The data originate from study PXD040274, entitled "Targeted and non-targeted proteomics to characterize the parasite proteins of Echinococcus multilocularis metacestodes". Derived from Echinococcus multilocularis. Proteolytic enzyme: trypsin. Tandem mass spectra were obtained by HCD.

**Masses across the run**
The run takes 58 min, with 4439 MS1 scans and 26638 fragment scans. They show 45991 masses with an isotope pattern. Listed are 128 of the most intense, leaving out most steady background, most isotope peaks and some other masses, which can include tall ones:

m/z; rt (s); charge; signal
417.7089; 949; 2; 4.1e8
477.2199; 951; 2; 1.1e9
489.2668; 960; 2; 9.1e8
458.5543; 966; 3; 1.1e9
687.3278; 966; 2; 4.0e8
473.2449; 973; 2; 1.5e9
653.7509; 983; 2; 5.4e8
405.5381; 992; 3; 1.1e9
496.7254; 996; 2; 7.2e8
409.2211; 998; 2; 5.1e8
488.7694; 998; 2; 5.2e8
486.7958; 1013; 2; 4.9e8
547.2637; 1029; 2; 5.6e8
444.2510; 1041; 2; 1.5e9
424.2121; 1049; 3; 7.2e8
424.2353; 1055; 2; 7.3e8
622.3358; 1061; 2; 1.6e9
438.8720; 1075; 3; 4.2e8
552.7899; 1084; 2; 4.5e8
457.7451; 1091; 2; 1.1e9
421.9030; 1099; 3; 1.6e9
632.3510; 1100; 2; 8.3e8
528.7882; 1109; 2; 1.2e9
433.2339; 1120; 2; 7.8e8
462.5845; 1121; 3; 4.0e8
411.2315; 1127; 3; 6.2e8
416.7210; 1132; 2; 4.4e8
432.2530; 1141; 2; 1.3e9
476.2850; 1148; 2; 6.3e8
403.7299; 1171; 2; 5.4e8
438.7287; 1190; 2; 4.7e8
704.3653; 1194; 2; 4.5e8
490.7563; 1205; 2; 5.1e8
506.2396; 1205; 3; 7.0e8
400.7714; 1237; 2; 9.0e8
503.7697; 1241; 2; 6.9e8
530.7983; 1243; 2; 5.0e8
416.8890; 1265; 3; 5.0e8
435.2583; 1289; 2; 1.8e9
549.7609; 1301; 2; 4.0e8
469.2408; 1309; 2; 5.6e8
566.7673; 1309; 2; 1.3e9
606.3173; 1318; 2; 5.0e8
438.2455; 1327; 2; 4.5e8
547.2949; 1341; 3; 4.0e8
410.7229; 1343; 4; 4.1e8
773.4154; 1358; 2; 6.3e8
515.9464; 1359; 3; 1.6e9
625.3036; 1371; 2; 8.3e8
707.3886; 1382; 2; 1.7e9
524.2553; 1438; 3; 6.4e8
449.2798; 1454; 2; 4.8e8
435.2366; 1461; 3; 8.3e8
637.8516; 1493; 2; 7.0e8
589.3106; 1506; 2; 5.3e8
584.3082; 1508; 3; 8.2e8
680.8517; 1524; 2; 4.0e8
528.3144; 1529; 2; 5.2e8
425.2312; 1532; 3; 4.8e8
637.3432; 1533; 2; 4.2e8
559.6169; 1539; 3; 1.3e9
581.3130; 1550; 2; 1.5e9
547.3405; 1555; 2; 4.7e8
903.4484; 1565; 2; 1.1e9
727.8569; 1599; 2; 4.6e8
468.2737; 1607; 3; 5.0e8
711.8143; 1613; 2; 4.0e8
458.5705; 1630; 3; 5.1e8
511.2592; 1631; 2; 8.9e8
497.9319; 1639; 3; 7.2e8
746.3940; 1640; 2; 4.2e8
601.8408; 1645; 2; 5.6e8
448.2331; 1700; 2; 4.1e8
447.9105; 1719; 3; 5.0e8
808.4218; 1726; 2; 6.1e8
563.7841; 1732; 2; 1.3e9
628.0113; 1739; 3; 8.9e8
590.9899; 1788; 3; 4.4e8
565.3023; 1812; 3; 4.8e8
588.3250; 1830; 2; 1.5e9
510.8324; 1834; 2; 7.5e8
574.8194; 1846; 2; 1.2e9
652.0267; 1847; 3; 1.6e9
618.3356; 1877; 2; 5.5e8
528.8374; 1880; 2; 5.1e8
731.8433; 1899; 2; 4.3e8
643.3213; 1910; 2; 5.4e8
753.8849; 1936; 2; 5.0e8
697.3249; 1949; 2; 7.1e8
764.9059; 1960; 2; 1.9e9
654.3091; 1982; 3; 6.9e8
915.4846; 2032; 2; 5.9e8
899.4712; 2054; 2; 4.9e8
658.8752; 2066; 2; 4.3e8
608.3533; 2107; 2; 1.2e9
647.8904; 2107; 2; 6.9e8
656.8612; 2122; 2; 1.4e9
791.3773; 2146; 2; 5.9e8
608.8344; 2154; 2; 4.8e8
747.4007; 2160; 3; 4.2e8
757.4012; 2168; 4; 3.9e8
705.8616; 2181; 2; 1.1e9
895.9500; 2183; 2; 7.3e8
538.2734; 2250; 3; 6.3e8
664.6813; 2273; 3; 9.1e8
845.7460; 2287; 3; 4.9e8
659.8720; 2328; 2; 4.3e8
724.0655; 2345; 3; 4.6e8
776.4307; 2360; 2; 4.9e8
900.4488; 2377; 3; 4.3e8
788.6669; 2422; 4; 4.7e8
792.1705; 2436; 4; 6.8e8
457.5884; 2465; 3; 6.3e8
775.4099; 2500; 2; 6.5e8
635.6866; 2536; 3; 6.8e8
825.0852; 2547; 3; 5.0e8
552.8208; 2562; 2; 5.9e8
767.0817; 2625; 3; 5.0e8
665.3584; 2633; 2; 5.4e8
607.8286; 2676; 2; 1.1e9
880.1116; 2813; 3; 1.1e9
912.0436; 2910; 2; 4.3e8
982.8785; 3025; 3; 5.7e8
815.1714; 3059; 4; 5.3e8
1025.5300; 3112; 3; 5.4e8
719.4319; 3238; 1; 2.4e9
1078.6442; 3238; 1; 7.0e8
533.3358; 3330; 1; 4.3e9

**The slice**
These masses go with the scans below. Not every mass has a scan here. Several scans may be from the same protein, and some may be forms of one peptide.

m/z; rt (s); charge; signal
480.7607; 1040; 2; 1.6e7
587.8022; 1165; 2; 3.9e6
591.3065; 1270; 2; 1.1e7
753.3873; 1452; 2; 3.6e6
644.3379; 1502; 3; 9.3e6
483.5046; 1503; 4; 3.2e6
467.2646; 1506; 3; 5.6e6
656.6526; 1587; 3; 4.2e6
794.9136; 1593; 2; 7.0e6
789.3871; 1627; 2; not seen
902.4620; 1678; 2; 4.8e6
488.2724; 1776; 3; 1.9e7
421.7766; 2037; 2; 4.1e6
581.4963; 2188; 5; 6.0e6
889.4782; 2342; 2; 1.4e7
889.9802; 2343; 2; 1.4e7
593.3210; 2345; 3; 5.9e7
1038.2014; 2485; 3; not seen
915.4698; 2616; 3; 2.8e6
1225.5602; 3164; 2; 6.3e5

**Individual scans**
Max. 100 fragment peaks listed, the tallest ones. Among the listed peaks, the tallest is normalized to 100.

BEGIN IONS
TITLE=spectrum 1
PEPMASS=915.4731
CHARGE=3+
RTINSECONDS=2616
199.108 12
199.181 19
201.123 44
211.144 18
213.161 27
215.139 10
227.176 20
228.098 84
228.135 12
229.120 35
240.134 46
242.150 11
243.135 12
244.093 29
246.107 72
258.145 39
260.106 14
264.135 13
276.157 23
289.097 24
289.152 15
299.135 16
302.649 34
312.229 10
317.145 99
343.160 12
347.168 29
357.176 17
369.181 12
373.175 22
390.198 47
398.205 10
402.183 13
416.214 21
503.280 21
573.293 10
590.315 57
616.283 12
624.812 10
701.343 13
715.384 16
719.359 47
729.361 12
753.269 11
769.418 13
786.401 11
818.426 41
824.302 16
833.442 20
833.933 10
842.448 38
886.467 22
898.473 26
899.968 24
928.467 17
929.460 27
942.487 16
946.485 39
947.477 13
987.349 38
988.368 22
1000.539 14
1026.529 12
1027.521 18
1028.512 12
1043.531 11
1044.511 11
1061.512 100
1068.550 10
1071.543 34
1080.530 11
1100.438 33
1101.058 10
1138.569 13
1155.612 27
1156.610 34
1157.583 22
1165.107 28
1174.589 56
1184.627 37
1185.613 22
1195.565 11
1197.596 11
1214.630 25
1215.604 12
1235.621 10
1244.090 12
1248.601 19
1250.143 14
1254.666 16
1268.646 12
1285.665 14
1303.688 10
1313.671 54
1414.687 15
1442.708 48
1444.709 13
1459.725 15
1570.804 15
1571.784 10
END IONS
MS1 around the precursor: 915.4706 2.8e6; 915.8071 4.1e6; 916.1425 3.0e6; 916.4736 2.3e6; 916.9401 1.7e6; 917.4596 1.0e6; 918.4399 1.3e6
Peak labels: y2 at 276.157, y3 at 390.198, y4 at 503.280, y5 at 590.315, y6 at 719.359, y7 at 818.426, y8 at 946.485, y9 at 1061.512, y10 at 1174.589, y19++ at 1165.107, y20++ at 1214.630, y21++ at 1250.143, y22++ at 1285.665, b3 at 246.107, b4 at 317.145, b5 at 416.214, b8 at 786.401, b10 at 1071.543, b11 at 1184.627, b12 at 1313.671, b13 at 1442.708, b14 at 1570.804, b15++ at 842.448, b16++ at 899.968, y2-H2O at 258.145, y3-NH3 at 373.175, y5-NH3 at 573.293, y6-H2O at 701.343, y8-H2O at 928.467, y8-NH3 at 929.460, y12-NH3 at 1414.687, b3-H2O at 228.098, b4-H2O at 299.135, b5-H2O at 398.205, b15-H2O++ at 833.442, b15-NH3++ at 833.933, a4 at 289.152, internal-SL at 201.123, internal-EI-CO at 215.139, internal-QV at 228.135, internal-VE at 229.120, internal-QL at 242.150, internal-EI at 243.135, internal-DQ at 244.093, internal-DQV at 343.160, internal-VEQ at 357.176
Peptide: SSAAVEQLREIEEKIDQVESLNEK
Confidence: almost certain, 99%
Protein: Tropomyosin (EmuJ_000943600, A0A068YHD3)

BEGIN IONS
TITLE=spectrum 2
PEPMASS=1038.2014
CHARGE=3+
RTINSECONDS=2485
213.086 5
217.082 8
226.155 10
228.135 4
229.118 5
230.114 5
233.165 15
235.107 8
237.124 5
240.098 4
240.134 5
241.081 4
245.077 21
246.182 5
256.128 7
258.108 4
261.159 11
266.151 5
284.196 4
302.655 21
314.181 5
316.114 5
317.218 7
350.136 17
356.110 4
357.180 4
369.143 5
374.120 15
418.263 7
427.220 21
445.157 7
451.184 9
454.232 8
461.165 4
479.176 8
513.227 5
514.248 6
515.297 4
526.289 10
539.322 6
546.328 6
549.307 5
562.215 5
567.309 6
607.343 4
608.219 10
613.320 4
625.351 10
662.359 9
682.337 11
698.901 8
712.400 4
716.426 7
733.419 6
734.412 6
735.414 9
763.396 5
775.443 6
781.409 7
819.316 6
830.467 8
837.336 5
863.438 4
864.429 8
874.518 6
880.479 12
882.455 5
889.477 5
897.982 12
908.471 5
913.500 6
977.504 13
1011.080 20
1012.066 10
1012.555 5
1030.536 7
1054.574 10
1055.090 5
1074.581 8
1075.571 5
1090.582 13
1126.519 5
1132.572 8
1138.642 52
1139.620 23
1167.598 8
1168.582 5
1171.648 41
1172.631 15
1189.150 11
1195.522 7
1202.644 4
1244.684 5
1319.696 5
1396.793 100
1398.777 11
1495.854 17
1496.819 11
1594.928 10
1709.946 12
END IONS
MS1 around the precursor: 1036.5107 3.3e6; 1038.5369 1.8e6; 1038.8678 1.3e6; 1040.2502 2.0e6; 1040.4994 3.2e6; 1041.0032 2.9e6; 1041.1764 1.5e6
Peak labels: y5 at 515.297, y6 at 662.359, y7 at 775.443, y8 at 874.518, y10 at 1074.581, y11 at 1171.648, y13 at 1396.793, y13++ at 698.901, y14 at 1495.854, y15 at 1594.928, y16 at 1709.946, y19++ at 1011.080, y20++ at 1054.574, y22++ at 1138.642, y23++ at 1189.150, b2 at 235.107, b3 at 350.136, b4 at 479.176, b5 at 608.219, b7 at 837.336, y24-NH3++ at 1244.684, b4-H2O at 461.165, b7-H2O at 819.316, a4 at 451.184, internal-PAS at 256.128, internal-ADE at 316.114, internal-DEE-H2O at 356.110, internal-DEE at 374.120, internal-PTID at 427.220, internal-ADEE at 445.157, internal-PASPT at 454.232, internal-PTIDV at 526.289, internal-PASPTI at 567.309, internal-PTIDVV at 625.351
Peptide: YADEEQTPASPTIDVVPKPAEVIFGSPVR
Confidence: almost certain, 99%
Protein: Titin (EmuJ_000226000, A0A087W1R5)

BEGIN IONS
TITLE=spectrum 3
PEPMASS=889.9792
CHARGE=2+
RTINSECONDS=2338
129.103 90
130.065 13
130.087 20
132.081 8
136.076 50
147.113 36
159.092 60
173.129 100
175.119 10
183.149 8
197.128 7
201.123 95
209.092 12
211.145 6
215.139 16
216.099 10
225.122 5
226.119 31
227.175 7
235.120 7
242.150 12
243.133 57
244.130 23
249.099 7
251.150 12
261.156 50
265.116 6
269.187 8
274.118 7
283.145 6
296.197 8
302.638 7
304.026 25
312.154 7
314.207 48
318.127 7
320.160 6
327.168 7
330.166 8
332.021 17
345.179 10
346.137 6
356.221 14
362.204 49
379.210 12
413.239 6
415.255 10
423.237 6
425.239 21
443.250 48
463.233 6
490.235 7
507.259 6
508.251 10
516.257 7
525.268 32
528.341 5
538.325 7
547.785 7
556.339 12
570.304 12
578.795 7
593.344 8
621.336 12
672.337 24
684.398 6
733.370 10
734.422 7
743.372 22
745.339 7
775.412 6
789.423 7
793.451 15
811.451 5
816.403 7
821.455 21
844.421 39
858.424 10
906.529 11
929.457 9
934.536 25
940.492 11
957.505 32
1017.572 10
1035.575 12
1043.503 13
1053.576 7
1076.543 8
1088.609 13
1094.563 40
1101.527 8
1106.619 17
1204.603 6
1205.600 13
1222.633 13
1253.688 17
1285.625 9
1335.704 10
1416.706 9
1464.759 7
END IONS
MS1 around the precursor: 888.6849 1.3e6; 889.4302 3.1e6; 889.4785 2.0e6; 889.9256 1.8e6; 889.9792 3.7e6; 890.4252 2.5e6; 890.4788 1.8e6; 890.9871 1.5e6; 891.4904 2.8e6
Peak labels: y1 at 147.113, y2 at 261.156, y3 at 362.204, y4 at 525.268, y5 at 672.337, y6 at 743.372, y7 at 844.421, y8 at 957.505, y9 at 1094.563, y9++ at 547.785, y10 at 1222.633, y11 at 1335.704, y12 at 1464.759, y13++ at 789.423, b2 at 201.123, b3 at 314.207, b4 at 443.250, b5 at 556.339, b6 at 684.398, b7 at 821.455, b8 at 934.536, b9 at 1035.575, b10 at 1106.619, b11 at 1253.688, y1-H2O at 129.103, y1-NH3 at 130.087, y2-NH3 at 244.130, y3-NH3 at 345.179, y4-H2O at 507.259, y9-H2O at 1076.543, y10-H2O at 1204.603, y10-NH3 at 1205.600, b3-H2O at 296.197, b4-H2O at 425.239, b5-H2O at 538.325, b9-H2O at 1017.572, b10-H2O at 1088.609, a2 at 173.129, a4 at 415.255, a5 at 528.341, internal-LT-H2O at 197.128, internal-LT at 215.139, internal-TN at 216.099, internal-LE-H2O at 225.122, internal-IL at 227.175, internal-LQ at 242.150, internal-LE at 243.133, internal-HL at 251.150, internal-YT at 265.116, internal-TAF at 320.160, internal-ILE at 356.221, internal-LQH at 379.210, internal-HLTA at 423.237, internal-ELQH at 508.251, imm. Y at 136.076
Peptide: SILELQHLTAFYTNK picked at isotope +1
Confidence: almost certain, 99%
Protein: Tropomyosin (EmuJ_000943600, A0A068YHD3)

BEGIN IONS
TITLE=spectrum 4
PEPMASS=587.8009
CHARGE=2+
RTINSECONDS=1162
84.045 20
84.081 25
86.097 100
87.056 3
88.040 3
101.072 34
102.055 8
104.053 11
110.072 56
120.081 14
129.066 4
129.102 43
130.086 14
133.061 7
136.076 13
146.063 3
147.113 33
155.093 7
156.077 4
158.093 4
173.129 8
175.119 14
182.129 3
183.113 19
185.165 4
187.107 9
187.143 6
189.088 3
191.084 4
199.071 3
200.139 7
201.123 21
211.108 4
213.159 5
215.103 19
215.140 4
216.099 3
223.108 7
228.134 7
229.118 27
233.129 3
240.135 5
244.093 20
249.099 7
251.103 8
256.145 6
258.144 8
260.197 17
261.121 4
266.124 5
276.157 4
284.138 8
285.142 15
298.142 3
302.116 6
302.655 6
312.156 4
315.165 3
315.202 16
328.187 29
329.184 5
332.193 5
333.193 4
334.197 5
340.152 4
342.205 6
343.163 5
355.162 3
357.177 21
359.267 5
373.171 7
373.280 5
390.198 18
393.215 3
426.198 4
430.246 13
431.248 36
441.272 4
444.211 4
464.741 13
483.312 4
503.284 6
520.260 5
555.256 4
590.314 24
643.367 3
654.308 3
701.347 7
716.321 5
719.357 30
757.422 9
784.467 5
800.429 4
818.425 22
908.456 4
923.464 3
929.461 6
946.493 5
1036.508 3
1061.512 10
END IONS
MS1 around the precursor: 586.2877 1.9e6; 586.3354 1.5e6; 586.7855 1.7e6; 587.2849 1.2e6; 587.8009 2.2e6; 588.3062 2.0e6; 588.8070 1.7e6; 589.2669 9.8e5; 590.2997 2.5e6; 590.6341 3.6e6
Relative to scan 1, this peptide measures about 1569.81 Da lighter. Shared peaks include that scan's y2, y3, y4, y5, y6, y7, y8 and y9.
Peak labels: y1 at 147.113, y2 at 276.157, y3 at 390.198, y4 at 503.284, y5 at 590.314, y6 at 719.357, y7 at 818.425, y8 at 946.493, y9 at 1061.512, b2 at 229.118, b3 at 357.177, y1-H2O at 129.102, y1-NH3 at 130.086, y2-H2O at 258.144, y3-NH3 at 373.171, y6-H2O at 701.347, y8-NH3 at 929.461, y8-H2O++ at 464.741, b2-H2O at 211.108, b3-NH3 at 340.152, b6-H2O at 654.308, a2 at 201.123, a3 at 329.184, internal-SLN at 315.165, internal-DQV at 343.163, internal-QVES at 444.211, imm. E-H2O at 84.045, imm. K-NH3 at 84.081, imm. L/I at 86.097, imm. N at 87.056, imm. D at 88.040, imm. Q at 101.072, imm. E at 102.055
Peptide: IDQVESLNEK
Confidence: almost certain, 99%
Protein: Tropomyosin (EmuJ_000943600, A0A068YHD3)

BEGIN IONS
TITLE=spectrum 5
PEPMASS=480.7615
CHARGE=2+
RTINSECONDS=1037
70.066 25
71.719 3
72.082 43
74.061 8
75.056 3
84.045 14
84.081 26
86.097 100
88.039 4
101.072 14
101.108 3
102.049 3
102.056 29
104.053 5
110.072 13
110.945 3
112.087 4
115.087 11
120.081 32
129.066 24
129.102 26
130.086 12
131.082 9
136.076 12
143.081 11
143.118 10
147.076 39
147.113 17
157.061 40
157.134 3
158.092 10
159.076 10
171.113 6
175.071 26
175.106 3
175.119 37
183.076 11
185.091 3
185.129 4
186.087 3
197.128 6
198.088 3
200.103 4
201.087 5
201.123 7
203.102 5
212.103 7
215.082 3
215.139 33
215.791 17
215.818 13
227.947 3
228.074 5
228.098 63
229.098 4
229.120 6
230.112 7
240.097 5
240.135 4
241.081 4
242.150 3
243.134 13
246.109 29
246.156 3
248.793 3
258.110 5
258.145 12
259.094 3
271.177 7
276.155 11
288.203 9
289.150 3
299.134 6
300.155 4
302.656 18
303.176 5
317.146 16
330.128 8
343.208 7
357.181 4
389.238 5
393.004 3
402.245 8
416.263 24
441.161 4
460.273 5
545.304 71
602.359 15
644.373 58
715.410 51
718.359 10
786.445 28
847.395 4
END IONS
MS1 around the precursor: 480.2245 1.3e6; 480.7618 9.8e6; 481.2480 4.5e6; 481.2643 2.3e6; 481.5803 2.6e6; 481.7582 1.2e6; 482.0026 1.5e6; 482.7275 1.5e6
Peak labels: y1 at 175.119, y2 at 288.203, y3 at 416.263, y4 at 545.304, y5 at 644.373, y6 at 715.410, y7 at 786.445, b2 at 175.071, b3 at 246.109, b4 at 317.146, y1-NH3 at 158.092, y2-NH3 at 271.177, b2-H2O at 157.061, b3-H2O at 228.098, b4-H2O at 299.134, a2 at 147.076, a4 at 289.150, internal-AA-CO at 115.087, internal-SA-CO at 131.082, internal-AA at 143.081, internal-AV-CO at 143.118, internal-SA at 159.076, internal-AV at 171.113, internal-VE-CO at 201.123, internal-SAA-H2O at 212.103, internal-VE at 229.120, internal-SAA at 230.112, internal-EQ-H2O at 240.097, internal-QL at 242.150, internal-EQ at 258.110, internal-AVE at 300.155, imm. V at 72.082, imm. E-H2O at 84.045, imm. L/I at 86.097, imm. Q at 101.072, imm. E at 102.056, imm. R-NH3 at 112.087
Peptide: SSAAVEQLR
Confidence: almost certain, 99%
Protein: Tropomyosin (EmuJ_000943600, A0A068YHD3)

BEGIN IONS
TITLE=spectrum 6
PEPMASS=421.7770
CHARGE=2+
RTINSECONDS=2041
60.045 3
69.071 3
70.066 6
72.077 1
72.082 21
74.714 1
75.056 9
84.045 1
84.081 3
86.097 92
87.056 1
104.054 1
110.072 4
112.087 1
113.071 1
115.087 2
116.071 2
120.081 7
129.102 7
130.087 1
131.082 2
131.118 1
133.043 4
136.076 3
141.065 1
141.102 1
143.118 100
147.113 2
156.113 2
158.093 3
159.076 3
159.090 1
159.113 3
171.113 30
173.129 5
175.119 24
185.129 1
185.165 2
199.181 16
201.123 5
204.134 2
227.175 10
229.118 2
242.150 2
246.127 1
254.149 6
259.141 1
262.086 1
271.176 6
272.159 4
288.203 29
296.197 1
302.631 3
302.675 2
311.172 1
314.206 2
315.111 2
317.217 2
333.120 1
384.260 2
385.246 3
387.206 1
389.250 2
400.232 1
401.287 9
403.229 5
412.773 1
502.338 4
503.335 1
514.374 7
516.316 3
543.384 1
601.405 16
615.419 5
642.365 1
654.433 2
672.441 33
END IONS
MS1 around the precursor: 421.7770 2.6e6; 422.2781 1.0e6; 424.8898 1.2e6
Peak labels: y1 at 175.119, y2 at 288.203, y3 at 401.287, y4 at 514.374, y5 at 601.405, y6 at 672.441, b2 at 171.113, b3 at 242.150, y1-NH3 at 158.093, y2-NH3 at 271.176, y3-NH3 at 384.260, y6-H2O at 654.433, b4-H2O at 311.172, a2 at 143.118, prec-H2O++ at 412.773, internal-AS-CO at 131.082, internal-AS-H2O at 141.065, internal-AS at 159.076, internal-SL-CO at 173.129, internal-IA at 185.129, internal-LL-CO at 199.181, internal-SL at 201.123, internal-LL at 227.175, internal-IAS-H2O at 254.149, internal-IAS at 272.159, internal-SLL-H2O at 296.197, internal-SLL at 314.206, internal-IASL at 385.246, imm. S at 60.045, imm. L/I at 86.097, imm. R-NH3 at 112.087
Peptide: GIASLLIR
Confidence: almost certain, 99%
Protein: Titin (EmuJ_000226000, A0A087W1R5)

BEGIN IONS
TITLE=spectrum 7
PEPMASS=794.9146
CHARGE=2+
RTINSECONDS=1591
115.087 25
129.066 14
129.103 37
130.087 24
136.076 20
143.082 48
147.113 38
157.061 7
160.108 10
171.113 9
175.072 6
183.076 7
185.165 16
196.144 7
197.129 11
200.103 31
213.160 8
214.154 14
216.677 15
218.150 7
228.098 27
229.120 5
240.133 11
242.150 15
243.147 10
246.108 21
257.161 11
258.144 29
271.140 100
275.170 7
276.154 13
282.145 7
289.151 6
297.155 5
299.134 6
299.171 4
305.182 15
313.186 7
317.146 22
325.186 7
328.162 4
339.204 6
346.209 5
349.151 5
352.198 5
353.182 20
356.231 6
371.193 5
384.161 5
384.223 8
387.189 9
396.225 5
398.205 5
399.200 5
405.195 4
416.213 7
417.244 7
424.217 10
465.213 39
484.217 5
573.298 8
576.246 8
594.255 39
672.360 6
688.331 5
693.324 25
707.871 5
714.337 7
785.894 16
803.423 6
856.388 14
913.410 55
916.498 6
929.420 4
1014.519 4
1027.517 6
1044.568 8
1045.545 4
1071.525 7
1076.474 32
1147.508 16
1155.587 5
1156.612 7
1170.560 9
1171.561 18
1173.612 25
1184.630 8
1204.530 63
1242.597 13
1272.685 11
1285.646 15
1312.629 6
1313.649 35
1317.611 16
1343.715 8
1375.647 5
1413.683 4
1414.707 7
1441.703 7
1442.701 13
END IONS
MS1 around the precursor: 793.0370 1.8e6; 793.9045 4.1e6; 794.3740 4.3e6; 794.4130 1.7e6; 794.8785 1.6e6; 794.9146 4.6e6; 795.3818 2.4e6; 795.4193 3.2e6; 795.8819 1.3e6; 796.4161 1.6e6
Against scan 5, the neutral mass is about 628.31 Da heavier. Recurring here: that scan's b2, b3 and b4. Shifted by that mass: that scan's y1 to 803.423 (y6 here), y2 to 916.498 (y7 here), y3 to 1044.568 (y8 here), y4 to 1173.612 (y9 here), y5 to 1272.685 (y10 here).
Peak labels: y1 at 147.113, y2 at 276.154, y3 at 405.195, y6 at 803.423, y7 at 916.498, y8 at 1044.568, y9 at 1173.612, y10 at 1272.685, y11 at 1343.715, y11++ at 672.360, y12++ at 707.871, b2 at 175.072, b3 at 246.108, b4 at 317.146, b5 at 416.213, b10 at 1071.525, b11 at 1184.630, b12 at 1313.649, b13 at 1442.701, y1-H2O at 129.103, y1-NH3 at 130.087, y2-H2O at 258.144, y3-H2O at 387.189, y9-H2O at 1155.587, b2-H2O at 157.061, b3-H2O at 228.098, b4-H2O at 299.134, b5-H2O at 398.205, a4 at 289.151, a13 at 1414.707, prec-H2O++ at 785.894, internal-AAV at 242.150, internal-EQL-H2O at 353.182, internal-EQL at 371.193
Peptide: SSAAVEQLREIEEK
Confidence: almost certain, 99%
Protein: Tropomyosin (EmuJ_000943600, A0A068YHD3)

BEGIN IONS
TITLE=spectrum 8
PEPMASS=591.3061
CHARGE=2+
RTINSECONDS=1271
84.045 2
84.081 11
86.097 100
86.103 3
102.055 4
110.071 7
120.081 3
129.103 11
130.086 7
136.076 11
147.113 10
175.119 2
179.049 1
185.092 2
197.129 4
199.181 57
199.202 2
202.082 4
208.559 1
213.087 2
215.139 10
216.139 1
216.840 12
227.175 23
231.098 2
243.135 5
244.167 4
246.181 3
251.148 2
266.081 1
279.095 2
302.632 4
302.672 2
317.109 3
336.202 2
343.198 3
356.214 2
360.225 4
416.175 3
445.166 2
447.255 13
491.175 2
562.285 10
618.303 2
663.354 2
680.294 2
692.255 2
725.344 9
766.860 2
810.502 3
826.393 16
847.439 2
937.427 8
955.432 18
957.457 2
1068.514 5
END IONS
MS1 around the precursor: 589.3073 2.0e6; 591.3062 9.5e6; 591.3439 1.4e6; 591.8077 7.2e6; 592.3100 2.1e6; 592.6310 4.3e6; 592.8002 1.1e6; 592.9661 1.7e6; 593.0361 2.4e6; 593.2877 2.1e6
Peak labels: y1 at 147.113, y2 at 246.181, y3 at 360.225, y4 at 447.255, y5 at 562.285, y6 at 725.344, y7 at 826.393, y8 at 955.432, y9 at 1068.514, b2 at 227.175, b3 at 356.214, y1-H2O at 129.103, y1-NH3 at 130.086, y3-NH3 at 343.198, y8-H2O at 937.427, a2 at 199.181, internal-SN at 202.082, internal-ET-H2O at 213.087, internal-LE-CO at 215.139, internal-ET at 231.098, internal-LE at 243.135, internal-YD at 279.095, internal-DSN at 317.109, internal-DSNV at 416.175, imm. E-H2O at 84.045, imm. K-NH3 at 84.081, imm. L/I at 86.097, imm. E at 102.055, imm. Y at 136.076
Peptide: ILETYDSNVK
Confidence: almost certain, 99%
Protein: Tropomyosin (EmuJ_000943600, A0A068YHD3)

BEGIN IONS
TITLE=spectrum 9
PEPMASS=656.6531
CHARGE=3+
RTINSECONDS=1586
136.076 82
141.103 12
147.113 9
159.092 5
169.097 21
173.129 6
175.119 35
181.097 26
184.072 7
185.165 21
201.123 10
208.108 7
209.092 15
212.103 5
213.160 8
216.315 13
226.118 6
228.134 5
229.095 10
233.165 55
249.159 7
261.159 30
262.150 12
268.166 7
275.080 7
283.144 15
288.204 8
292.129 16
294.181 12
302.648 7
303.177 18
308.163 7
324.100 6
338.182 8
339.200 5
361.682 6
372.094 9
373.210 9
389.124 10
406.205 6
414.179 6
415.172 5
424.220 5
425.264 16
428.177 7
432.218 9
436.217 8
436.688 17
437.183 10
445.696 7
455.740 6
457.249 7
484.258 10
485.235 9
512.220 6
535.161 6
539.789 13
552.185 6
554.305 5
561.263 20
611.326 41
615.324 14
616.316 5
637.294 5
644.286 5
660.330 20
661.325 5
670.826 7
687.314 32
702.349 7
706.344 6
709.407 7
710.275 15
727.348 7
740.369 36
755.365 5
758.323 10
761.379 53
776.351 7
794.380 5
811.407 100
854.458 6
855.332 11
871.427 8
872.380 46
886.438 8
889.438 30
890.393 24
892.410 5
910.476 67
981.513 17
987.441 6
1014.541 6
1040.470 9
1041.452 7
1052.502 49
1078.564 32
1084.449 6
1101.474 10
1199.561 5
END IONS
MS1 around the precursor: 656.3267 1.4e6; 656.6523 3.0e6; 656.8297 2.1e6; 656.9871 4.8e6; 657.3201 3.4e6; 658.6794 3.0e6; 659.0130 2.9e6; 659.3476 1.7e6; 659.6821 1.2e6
Peak labels: y1 at 175.119, y2 at 288.204, y3 at 425.264, y4 at 554.305, y5 at 611.326, y6 at 740.369, y7 at 811.407, y7++ at 406.205, y8 at 910.476, y8++ at 455.740, y9 at 981.513, y10 at 1078.564, y10++ at 539.789, b2 at 226.118, b3 at 339.200, b6 at 776.351, b7 at 890.393, b8 at 987.441, y6-H2O++ at 361.682, y7-NH3 at 794.380, b2-H2O at 208.108, b2-NH3 at 209.092, b4-H2O at 484.258, b4-NH3 at 485.235, b5-H2O at 644.286, b6-H2O at 758.323, b7-H2O at 872.380, b9-H2O at 1040.470, b9-NH3 at 1041.452, internal-PA-CO at 141.103, internal-PA at 169.097, internal-NP at 212.103, internal-NN at 229.095, internal-PAV at 268.166, internal-C[Carbamidomethyl]N at 275.080, internal-YC[Carbamidomethyl] at 324.100, internal-C[Carbamidomethyl]NN at 389.124, internal-IYC[Carbamidomethyl] at 437.183, internal-YC[Carbamidomethyl]NN at 552.185, imm. Y at 136.076
Peptide: QPIYC[Carbamidomethyl]NNPAVAEGEHLR
Confidence: almost certain, 99%
Protein: Titin (EmuJ_000226000, A0A087W1R5)

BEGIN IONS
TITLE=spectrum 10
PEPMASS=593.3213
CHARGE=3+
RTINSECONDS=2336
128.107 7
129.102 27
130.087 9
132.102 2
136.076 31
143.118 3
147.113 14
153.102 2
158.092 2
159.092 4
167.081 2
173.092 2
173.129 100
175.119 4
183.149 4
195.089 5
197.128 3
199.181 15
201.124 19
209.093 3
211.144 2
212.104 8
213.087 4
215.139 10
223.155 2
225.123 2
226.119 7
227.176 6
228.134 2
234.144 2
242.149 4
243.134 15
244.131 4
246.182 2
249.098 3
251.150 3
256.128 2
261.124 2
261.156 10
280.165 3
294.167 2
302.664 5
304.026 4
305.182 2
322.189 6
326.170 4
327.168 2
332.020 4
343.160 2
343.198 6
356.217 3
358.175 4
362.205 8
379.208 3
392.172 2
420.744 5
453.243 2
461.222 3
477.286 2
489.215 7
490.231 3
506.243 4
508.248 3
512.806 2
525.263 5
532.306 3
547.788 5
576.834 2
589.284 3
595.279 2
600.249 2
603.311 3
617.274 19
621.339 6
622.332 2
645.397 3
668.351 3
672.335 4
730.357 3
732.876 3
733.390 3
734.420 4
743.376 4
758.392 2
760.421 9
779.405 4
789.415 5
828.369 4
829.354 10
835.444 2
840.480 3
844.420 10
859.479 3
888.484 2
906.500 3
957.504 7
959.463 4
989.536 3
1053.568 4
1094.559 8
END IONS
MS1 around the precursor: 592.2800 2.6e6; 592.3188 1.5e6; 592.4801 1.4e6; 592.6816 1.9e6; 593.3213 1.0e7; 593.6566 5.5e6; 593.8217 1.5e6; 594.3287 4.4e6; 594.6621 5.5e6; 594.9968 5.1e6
Peak labels: y1 at 147.113, y2 at 261.156, y3 at 362.205, y4 at 525.263, y5 at 672.335, y6 at 743.376, y7 at 844.420, y8 at 957.504, y9 at 1094.559, y9++ at 547.788, y11++ at 668.351, y12++ at 732.876, y13++ at 789.415, b2 at 201.124, y1-H2O at 129.102, y1-NH3 at 130.087, y2-NH3 at 244.131, y3-NH3++ at 173.092, y4-NH3 at 508.248, y10-NH3++ at 603.311, a2 at 173.129, internal-LT-H2O at 197.128, internal-IL-CO at 199.181, internal-LT at 215.139, internal-HL-CO at 223.155, internal-LE-H2O at 225.123, internal-IL at 227.176, internal-LQ at 242.149, internal-LE at 243.134, internal-HL at 251.150, internal-ILE at 356.217, internal-LQH at 379.208, imm. Y at 136.076
Peptide: SILELQHLTAFYTNK
Confidence: almost certain, 99%
Protein: Tropomyosin (EmuJ_000943600, A0A068YHD3)

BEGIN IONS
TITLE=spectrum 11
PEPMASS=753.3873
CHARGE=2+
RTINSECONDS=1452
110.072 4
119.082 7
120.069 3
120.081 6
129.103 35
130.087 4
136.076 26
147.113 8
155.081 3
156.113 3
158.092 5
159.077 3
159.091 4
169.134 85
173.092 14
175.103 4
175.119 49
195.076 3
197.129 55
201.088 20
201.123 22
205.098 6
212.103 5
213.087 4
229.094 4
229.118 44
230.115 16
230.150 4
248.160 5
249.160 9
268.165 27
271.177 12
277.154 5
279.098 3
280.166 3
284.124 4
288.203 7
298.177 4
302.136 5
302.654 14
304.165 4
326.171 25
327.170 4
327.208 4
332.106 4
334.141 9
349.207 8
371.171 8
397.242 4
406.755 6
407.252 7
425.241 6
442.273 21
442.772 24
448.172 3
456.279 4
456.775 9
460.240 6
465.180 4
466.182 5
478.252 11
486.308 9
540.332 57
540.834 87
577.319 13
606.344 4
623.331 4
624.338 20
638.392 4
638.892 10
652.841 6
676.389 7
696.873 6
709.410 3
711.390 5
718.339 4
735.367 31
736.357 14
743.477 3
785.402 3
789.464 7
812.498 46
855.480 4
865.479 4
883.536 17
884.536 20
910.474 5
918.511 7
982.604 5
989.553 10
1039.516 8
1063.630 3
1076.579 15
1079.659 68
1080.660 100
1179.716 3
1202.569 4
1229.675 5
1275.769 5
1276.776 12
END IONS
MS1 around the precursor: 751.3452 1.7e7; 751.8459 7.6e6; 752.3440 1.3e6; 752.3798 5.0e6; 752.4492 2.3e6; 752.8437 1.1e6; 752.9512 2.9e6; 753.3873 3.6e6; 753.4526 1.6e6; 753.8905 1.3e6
Peak labels: y1 at 147.113, y2 at 248.160, y3 at 349.207, y4 at 478.252, y5 at 577.319, y6 at 676.389, y7 at 789.464, y8 at 918.511, y9 at 989.553, y10 at 1076.579, b2 at 201.088, b3 at 302.136, y1-H2O at 129.103, y1-NH3 at 130.087, y2-H2O at 230.150, y4-H2O at 460.240, b3-H2O at 284.124, a2 at 173.092
Peptide: AETQSAELVVETTK
Confidence: highly likely, 90%
Protein: Titin (EmuJ_000226000, A0A087W1R5)

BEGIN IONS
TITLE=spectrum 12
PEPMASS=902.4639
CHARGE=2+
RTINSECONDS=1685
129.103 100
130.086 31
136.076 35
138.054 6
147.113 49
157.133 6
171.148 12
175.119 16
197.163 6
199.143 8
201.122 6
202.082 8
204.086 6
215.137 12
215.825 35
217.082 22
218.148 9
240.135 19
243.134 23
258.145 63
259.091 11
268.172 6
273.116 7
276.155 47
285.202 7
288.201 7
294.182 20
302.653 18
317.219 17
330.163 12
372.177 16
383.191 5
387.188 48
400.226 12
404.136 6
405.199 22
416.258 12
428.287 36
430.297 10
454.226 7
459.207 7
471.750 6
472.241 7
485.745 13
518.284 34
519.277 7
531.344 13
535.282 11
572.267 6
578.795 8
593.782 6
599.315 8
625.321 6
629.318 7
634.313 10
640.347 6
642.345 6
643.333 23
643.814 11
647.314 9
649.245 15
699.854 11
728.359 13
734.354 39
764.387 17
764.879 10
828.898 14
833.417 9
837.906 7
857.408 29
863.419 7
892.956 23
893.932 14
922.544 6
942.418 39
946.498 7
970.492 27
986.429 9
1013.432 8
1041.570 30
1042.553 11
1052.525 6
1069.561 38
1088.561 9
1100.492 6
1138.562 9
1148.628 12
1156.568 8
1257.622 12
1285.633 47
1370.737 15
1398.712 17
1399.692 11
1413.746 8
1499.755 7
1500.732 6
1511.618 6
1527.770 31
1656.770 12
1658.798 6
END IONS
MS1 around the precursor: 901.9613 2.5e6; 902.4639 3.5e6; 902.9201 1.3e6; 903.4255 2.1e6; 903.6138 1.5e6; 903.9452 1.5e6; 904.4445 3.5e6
Peak labels: y1 at 147.113, y2 at 276.155, y3 at 405.199, y4 at 518.284, y5 at 647.314, y6 at 734.354, y7 at 833.417, y8 at 946.498, y14++ at 837.906, b2 at 285.202, b3 at 400.226, b5 at 599.315, b6 at 728.359, b7 at 857.408, b8 at 970.492, b8++ at 485.745, b9 at 1069.561, b9++ at 535.282, b10 at 1156.568, b10++ at 578.795, b11 at 1285.633, b11++ at 643.333, b12 at 1398.712, b12++ at 699.854, b13 at 1527.770, b13++ at 764.387, b14 at 1656.770, b14++ at 828.898, y1-H2O at 129.103, y1-NH3 at 130.086, y2-H2O at 258.145, y3-H2O at 387.188, y5-H2O at 629.318, y10-H2O++ at 593.782, y13-H2O at 1500.732, b2-NH3 at 268.172, b9-NH3 at 1052.525, b10-H2O at 1138.562, b11-H2O++ at 634.313, a13 at 1499.755, prec-H2O++ at 892.956, internal-EL-CO at 215.137, internal-SE at 217.082, internal-EL at 243.134, internal-EE at 259.091, internal-SEL at 330.163, internal-SELE at 459.207
Peptide: KRDAQEELVSELEEK picked at isotope +1
Confidence: almost certain, 99%
Protein: Tropomyosin (EmuJ_000943600, A0A068YHD3)

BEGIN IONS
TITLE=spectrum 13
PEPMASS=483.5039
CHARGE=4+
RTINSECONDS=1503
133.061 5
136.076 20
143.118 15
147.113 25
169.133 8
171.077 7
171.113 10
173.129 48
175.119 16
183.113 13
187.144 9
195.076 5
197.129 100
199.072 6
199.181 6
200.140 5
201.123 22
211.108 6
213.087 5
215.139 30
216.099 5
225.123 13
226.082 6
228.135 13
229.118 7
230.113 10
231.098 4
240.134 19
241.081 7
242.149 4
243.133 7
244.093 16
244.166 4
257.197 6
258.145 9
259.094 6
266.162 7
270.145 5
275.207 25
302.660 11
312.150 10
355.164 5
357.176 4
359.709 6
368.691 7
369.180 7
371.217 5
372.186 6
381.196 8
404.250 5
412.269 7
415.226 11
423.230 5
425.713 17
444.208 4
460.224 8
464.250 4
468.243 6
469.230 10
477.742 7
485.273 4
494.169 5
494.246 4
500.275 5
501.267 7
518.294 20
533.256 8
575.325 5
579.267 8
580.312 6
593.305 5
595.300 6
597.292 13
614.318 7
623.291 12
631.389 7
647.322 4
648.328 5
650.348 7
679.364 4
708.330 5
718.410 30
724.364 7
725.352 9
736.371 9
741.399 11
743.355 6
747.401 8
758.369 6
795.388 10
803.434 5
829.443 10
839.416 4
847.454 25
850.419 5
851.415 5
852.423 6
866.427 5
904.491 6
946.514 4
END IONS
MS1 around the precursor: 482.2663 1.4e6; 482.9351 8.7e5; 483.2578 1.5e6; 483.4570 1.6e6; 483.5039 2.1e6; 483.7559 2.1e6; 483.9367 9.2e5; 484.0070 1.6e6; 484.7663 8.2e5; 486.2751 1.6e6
Peak labels: y1 at 147.113, y2 at 275.207, y3 at 404.250, y4 at 518.294, y6 at 718.410, y6++ at 359.709, y7 at 847.454, y8 at 946.514, y10++ at 595.300, b2 at 243.133, y2-H2O at 257.197, y4-NH3 at 501.267, y7-H2O at 829.443, y7-H2O++ at 415.226, b2-H2O at 225.123, b7-H2O at 839.416, a2 at 215.139, internal-IDQ at 357.176, internal-NEK at 372.186, internal-QVES at 444.208, internal-KIDQ at 485.273, internal-IEEK at 500.275
Peptide: EIEEKIDQVESLNEKK
Confidence: almost certain, 99%
Protein: Tropomyosin (EmuJ_000943600, A0A068YHD3)

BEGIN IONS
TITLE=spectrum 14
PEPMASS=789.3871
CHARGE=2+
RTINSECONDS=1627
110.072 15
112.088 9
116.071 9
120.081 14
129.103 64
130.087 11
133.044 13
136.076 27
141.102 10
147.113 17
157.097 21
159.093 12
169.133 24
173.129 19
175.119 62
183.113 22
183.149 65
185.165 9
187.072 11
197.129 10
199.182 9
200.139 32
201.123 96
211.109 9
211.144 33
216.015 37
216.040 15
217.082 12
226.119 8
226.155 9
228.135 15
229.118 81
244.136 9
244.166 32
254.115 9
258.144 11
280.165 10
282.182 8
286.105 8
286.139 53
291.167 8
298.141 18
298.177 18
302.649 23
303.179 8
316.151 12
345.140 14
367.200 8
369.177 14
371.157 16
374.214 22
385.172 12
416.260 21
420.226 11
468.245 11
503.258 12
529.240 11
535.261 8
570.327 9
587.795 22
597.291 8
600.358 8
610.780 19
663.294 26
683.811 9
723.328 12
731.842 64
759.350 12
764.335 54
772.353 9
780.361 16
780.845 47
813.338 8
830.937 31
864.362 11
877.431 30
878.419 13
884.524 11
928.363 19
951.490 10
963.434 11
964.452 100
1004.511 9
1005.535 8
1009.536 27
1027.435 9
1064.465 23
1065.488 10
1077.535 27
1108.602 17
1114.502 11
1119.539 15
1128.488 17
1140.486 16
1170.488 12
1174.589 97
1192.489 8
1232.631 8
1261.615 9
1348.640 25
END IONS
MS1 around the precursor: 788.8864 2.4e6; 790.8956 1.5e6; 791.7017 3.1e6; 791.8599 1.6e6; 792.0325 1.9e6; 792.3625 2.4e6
Peak labels: y1 at 175.119, y3 at 303.179, y4 at 374.214, y5 at 503.258, y6 at 663.294, y7 at 764.335, y8 at 877.431, y9 at 964.452, y10 at 1077.535, y11 at 1174.589, y11++ at 587.795, y12 at 1261.615, y13 at 1348.640, b2 at 229.118, b3 at 316.151, b2-H2O at 211.109, b3-H2O at 298.141, b4-H2O at 385.172, a2 at 201.123, prec-NH3++ at 780.361, internal-SPI-H2O at 280.165, internal-SPI at 298.177, imm. R-NH3 at 112.088, imm. C(cam) at 133.044
Peptide: VESSPISLTC[Carbamidomethyl]EAGAR picked at isotope +1
Confidence: almost certain, 99%
Protein: Titin (EmuJ_000226000, A0A087W1R5)

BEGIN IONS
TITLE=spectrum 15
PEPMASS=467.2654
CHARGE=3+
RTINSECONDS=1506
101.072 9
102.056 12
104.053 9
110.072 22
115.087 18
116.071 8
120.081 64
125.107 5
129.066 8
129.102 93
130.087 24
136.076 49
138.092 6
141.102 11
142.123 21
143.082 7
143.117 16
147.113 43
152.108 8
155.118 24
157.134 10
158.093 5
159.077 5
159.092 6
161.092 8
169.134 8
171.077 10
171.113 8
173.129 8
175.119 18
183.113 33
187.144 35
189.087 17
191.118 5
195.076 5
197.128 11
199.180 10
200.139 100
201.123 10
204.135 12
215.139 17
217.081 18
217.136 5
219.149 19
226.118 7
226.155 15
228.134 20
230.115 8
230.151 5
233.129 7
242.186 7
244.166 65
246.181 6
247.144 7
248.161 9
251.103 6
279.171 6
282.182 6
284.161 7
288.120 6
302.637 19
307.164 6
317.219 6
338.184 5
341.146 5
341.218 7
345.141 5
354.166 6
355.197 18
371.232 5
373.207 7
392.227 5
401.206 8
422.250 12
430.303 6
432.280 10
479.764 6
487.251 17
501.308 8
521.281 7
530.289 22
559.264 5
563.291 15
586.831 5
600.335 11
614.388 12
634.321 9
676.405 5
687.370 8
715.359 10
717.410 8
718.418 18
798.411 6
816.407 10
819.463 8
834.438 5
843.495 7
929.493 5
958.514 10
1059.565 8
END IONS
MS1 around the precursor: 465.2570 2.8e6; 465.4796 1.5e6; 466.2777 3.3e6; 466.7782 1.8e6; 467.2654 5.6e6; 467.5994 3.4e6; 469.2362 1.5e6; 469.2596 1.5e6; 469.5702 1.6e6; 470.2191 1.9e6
Peak labels: y1 at 147.113, y2 at 244.166, y3 at 373.207, y4 at 501.308, y5 at 614.388, y7 at 843.495, y7++ at 422.250, y8 at 958.514, y8++ at 479.764, y9 at 1059.565, y9++ at 530.289, y10++ at 586.831, b2 at 228.134, b3 at 341.218, y1-H2O at 129.102, y1-NH3 at 130.087, y2-H2O at 226.155, y3-H2O at 355.197, y9-H2O++ at 521.281, a2 at 200.139, internal-DTQ at 345.141, internal-LKE at 371.232, imm. Q at 101.072, imm. E at 102.056
Peptide: NLITDTQLKEPK
Confidence: almost certain, 99%
Protein: Titin (EmuJ_000226000, A0A087W1R5)

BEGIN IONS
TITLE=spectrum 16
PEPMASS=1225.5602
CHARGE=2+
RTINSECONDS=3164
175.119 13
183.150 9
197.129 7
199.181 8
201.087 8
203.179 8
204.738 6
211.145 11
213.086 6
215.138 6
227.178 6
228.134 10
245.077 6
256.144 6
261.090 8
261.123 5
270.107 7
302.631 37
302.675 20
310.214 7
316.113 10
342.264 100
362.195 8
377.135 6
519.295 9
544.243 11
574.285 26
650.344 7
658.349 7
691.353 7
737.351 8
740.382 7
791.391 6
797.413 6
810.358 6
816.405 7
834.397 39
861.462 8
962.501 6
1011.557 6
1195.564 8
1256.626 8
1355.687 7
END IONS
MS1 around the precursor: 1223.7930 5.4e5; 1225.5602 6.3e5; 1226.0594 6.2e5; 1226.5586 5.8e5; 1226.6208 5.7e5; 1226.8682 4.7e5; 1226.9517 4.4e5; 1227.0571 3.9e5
Peak labels: y4 at 519.295, y5 at 650.344, y6 at 797.413, y8 at 1011.557, y10 at 1256.626, y11 at 1355.687, b3 at 316.113, y2-NH3 at 261.123
Peptide: ADEMEAETAFVNMLTFMLQMK
Confidence: highly likely, 90%
Protein: Phosphatidylinositol-3-phosphatase SAC1 (EmuJ_001151400, A0A068YNK7)

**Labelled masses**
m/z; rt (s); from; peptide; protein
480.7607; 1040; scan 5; SSAAVEQLR; Tropomyosin (A0A068YHD3)
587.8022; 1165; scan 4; IDQVESLNEK; Tropomyosin (A0A068YHD3)
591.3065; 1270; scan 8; ILETYDSNVK; Tropomyosin (A0A068YHD3)
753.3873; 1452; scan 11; AETQSAELVVETTK; Titin (A0A087W1R5)
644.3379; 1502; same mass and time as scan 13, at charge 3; EIEEKIDQVESLNEKK; Tropomyosin (A0A068YHD3)
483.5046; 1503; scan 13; EIEEKIDQVESLNEKK; Tropomyosin (A0A068YHD3)
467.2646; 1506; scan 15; NLITDTQLKEPK; Titin (A0A087W1R5)
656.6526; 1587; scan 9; QPIYC[Carbamidomethyl]NNPAVAEGEHLR; Titin (A0A087W1R5)
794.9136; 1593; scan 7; SSAAVEQLREIEEK; Tropomyosin (A0A068YHD3)
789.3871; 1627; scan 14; VESSPISLTC[Carbamidomethyl]EAGAR picked at isotope +1; Titin (A0A087W1R5)
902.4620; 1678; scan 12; KRDAQEELVSELEEK picked at isotope +1; Tropomyosin (A0A068YHD3)
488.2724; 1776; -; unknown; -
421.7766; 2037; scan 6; GIASLLIR; Titin (A0A087W1R5)
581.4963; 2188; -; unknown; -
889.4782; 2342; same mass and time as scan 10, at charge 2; SILELQHLTAFYTNK; Tropomyosin (A0A068YHD3)
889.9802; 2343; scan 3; SILELQHLTAFYTNK picked at isotope +1; Tropomyosin (A0A068YHD3)
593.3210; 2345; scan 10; SILELQHLTAFYTNK; Tropomyosin (A0A068YHD3)
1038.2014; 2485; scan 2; YADEEQTPASPTIDVVPKPAEVIFGSPVR; Titin (A0A087W1R5)
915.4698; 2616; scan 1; SSAAVEQLREIEEKIDQVESLNEK; Tropomyosin (A0A068YHD3)
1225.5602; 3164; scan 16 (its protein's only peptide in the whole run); ADEMEAETAFVNMLTFMLQMK; Phosphatidylinositol-3-phosphatase SAC1 (A0A068YNK7) (rests on one peptide)

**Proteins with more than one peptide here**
- Scans 1, 3, 4, 5, 7, 8, 10, 12 and 13: 8 peptides of Tropomyosin (EmuJ_000943600, A0A068YHD3). These scans cover residues 8-17, 91-105, 120-144 and 147-161 of its 240 residues.
- Scans 2, 6, 9, 11, 14 and 15: 6 peptides of Titin (EmuJ_000226000, A0A087W1R5). These scans cover residues 158-174, 239-253, 376-401, 486-493 and 561-589 of its 749 residues.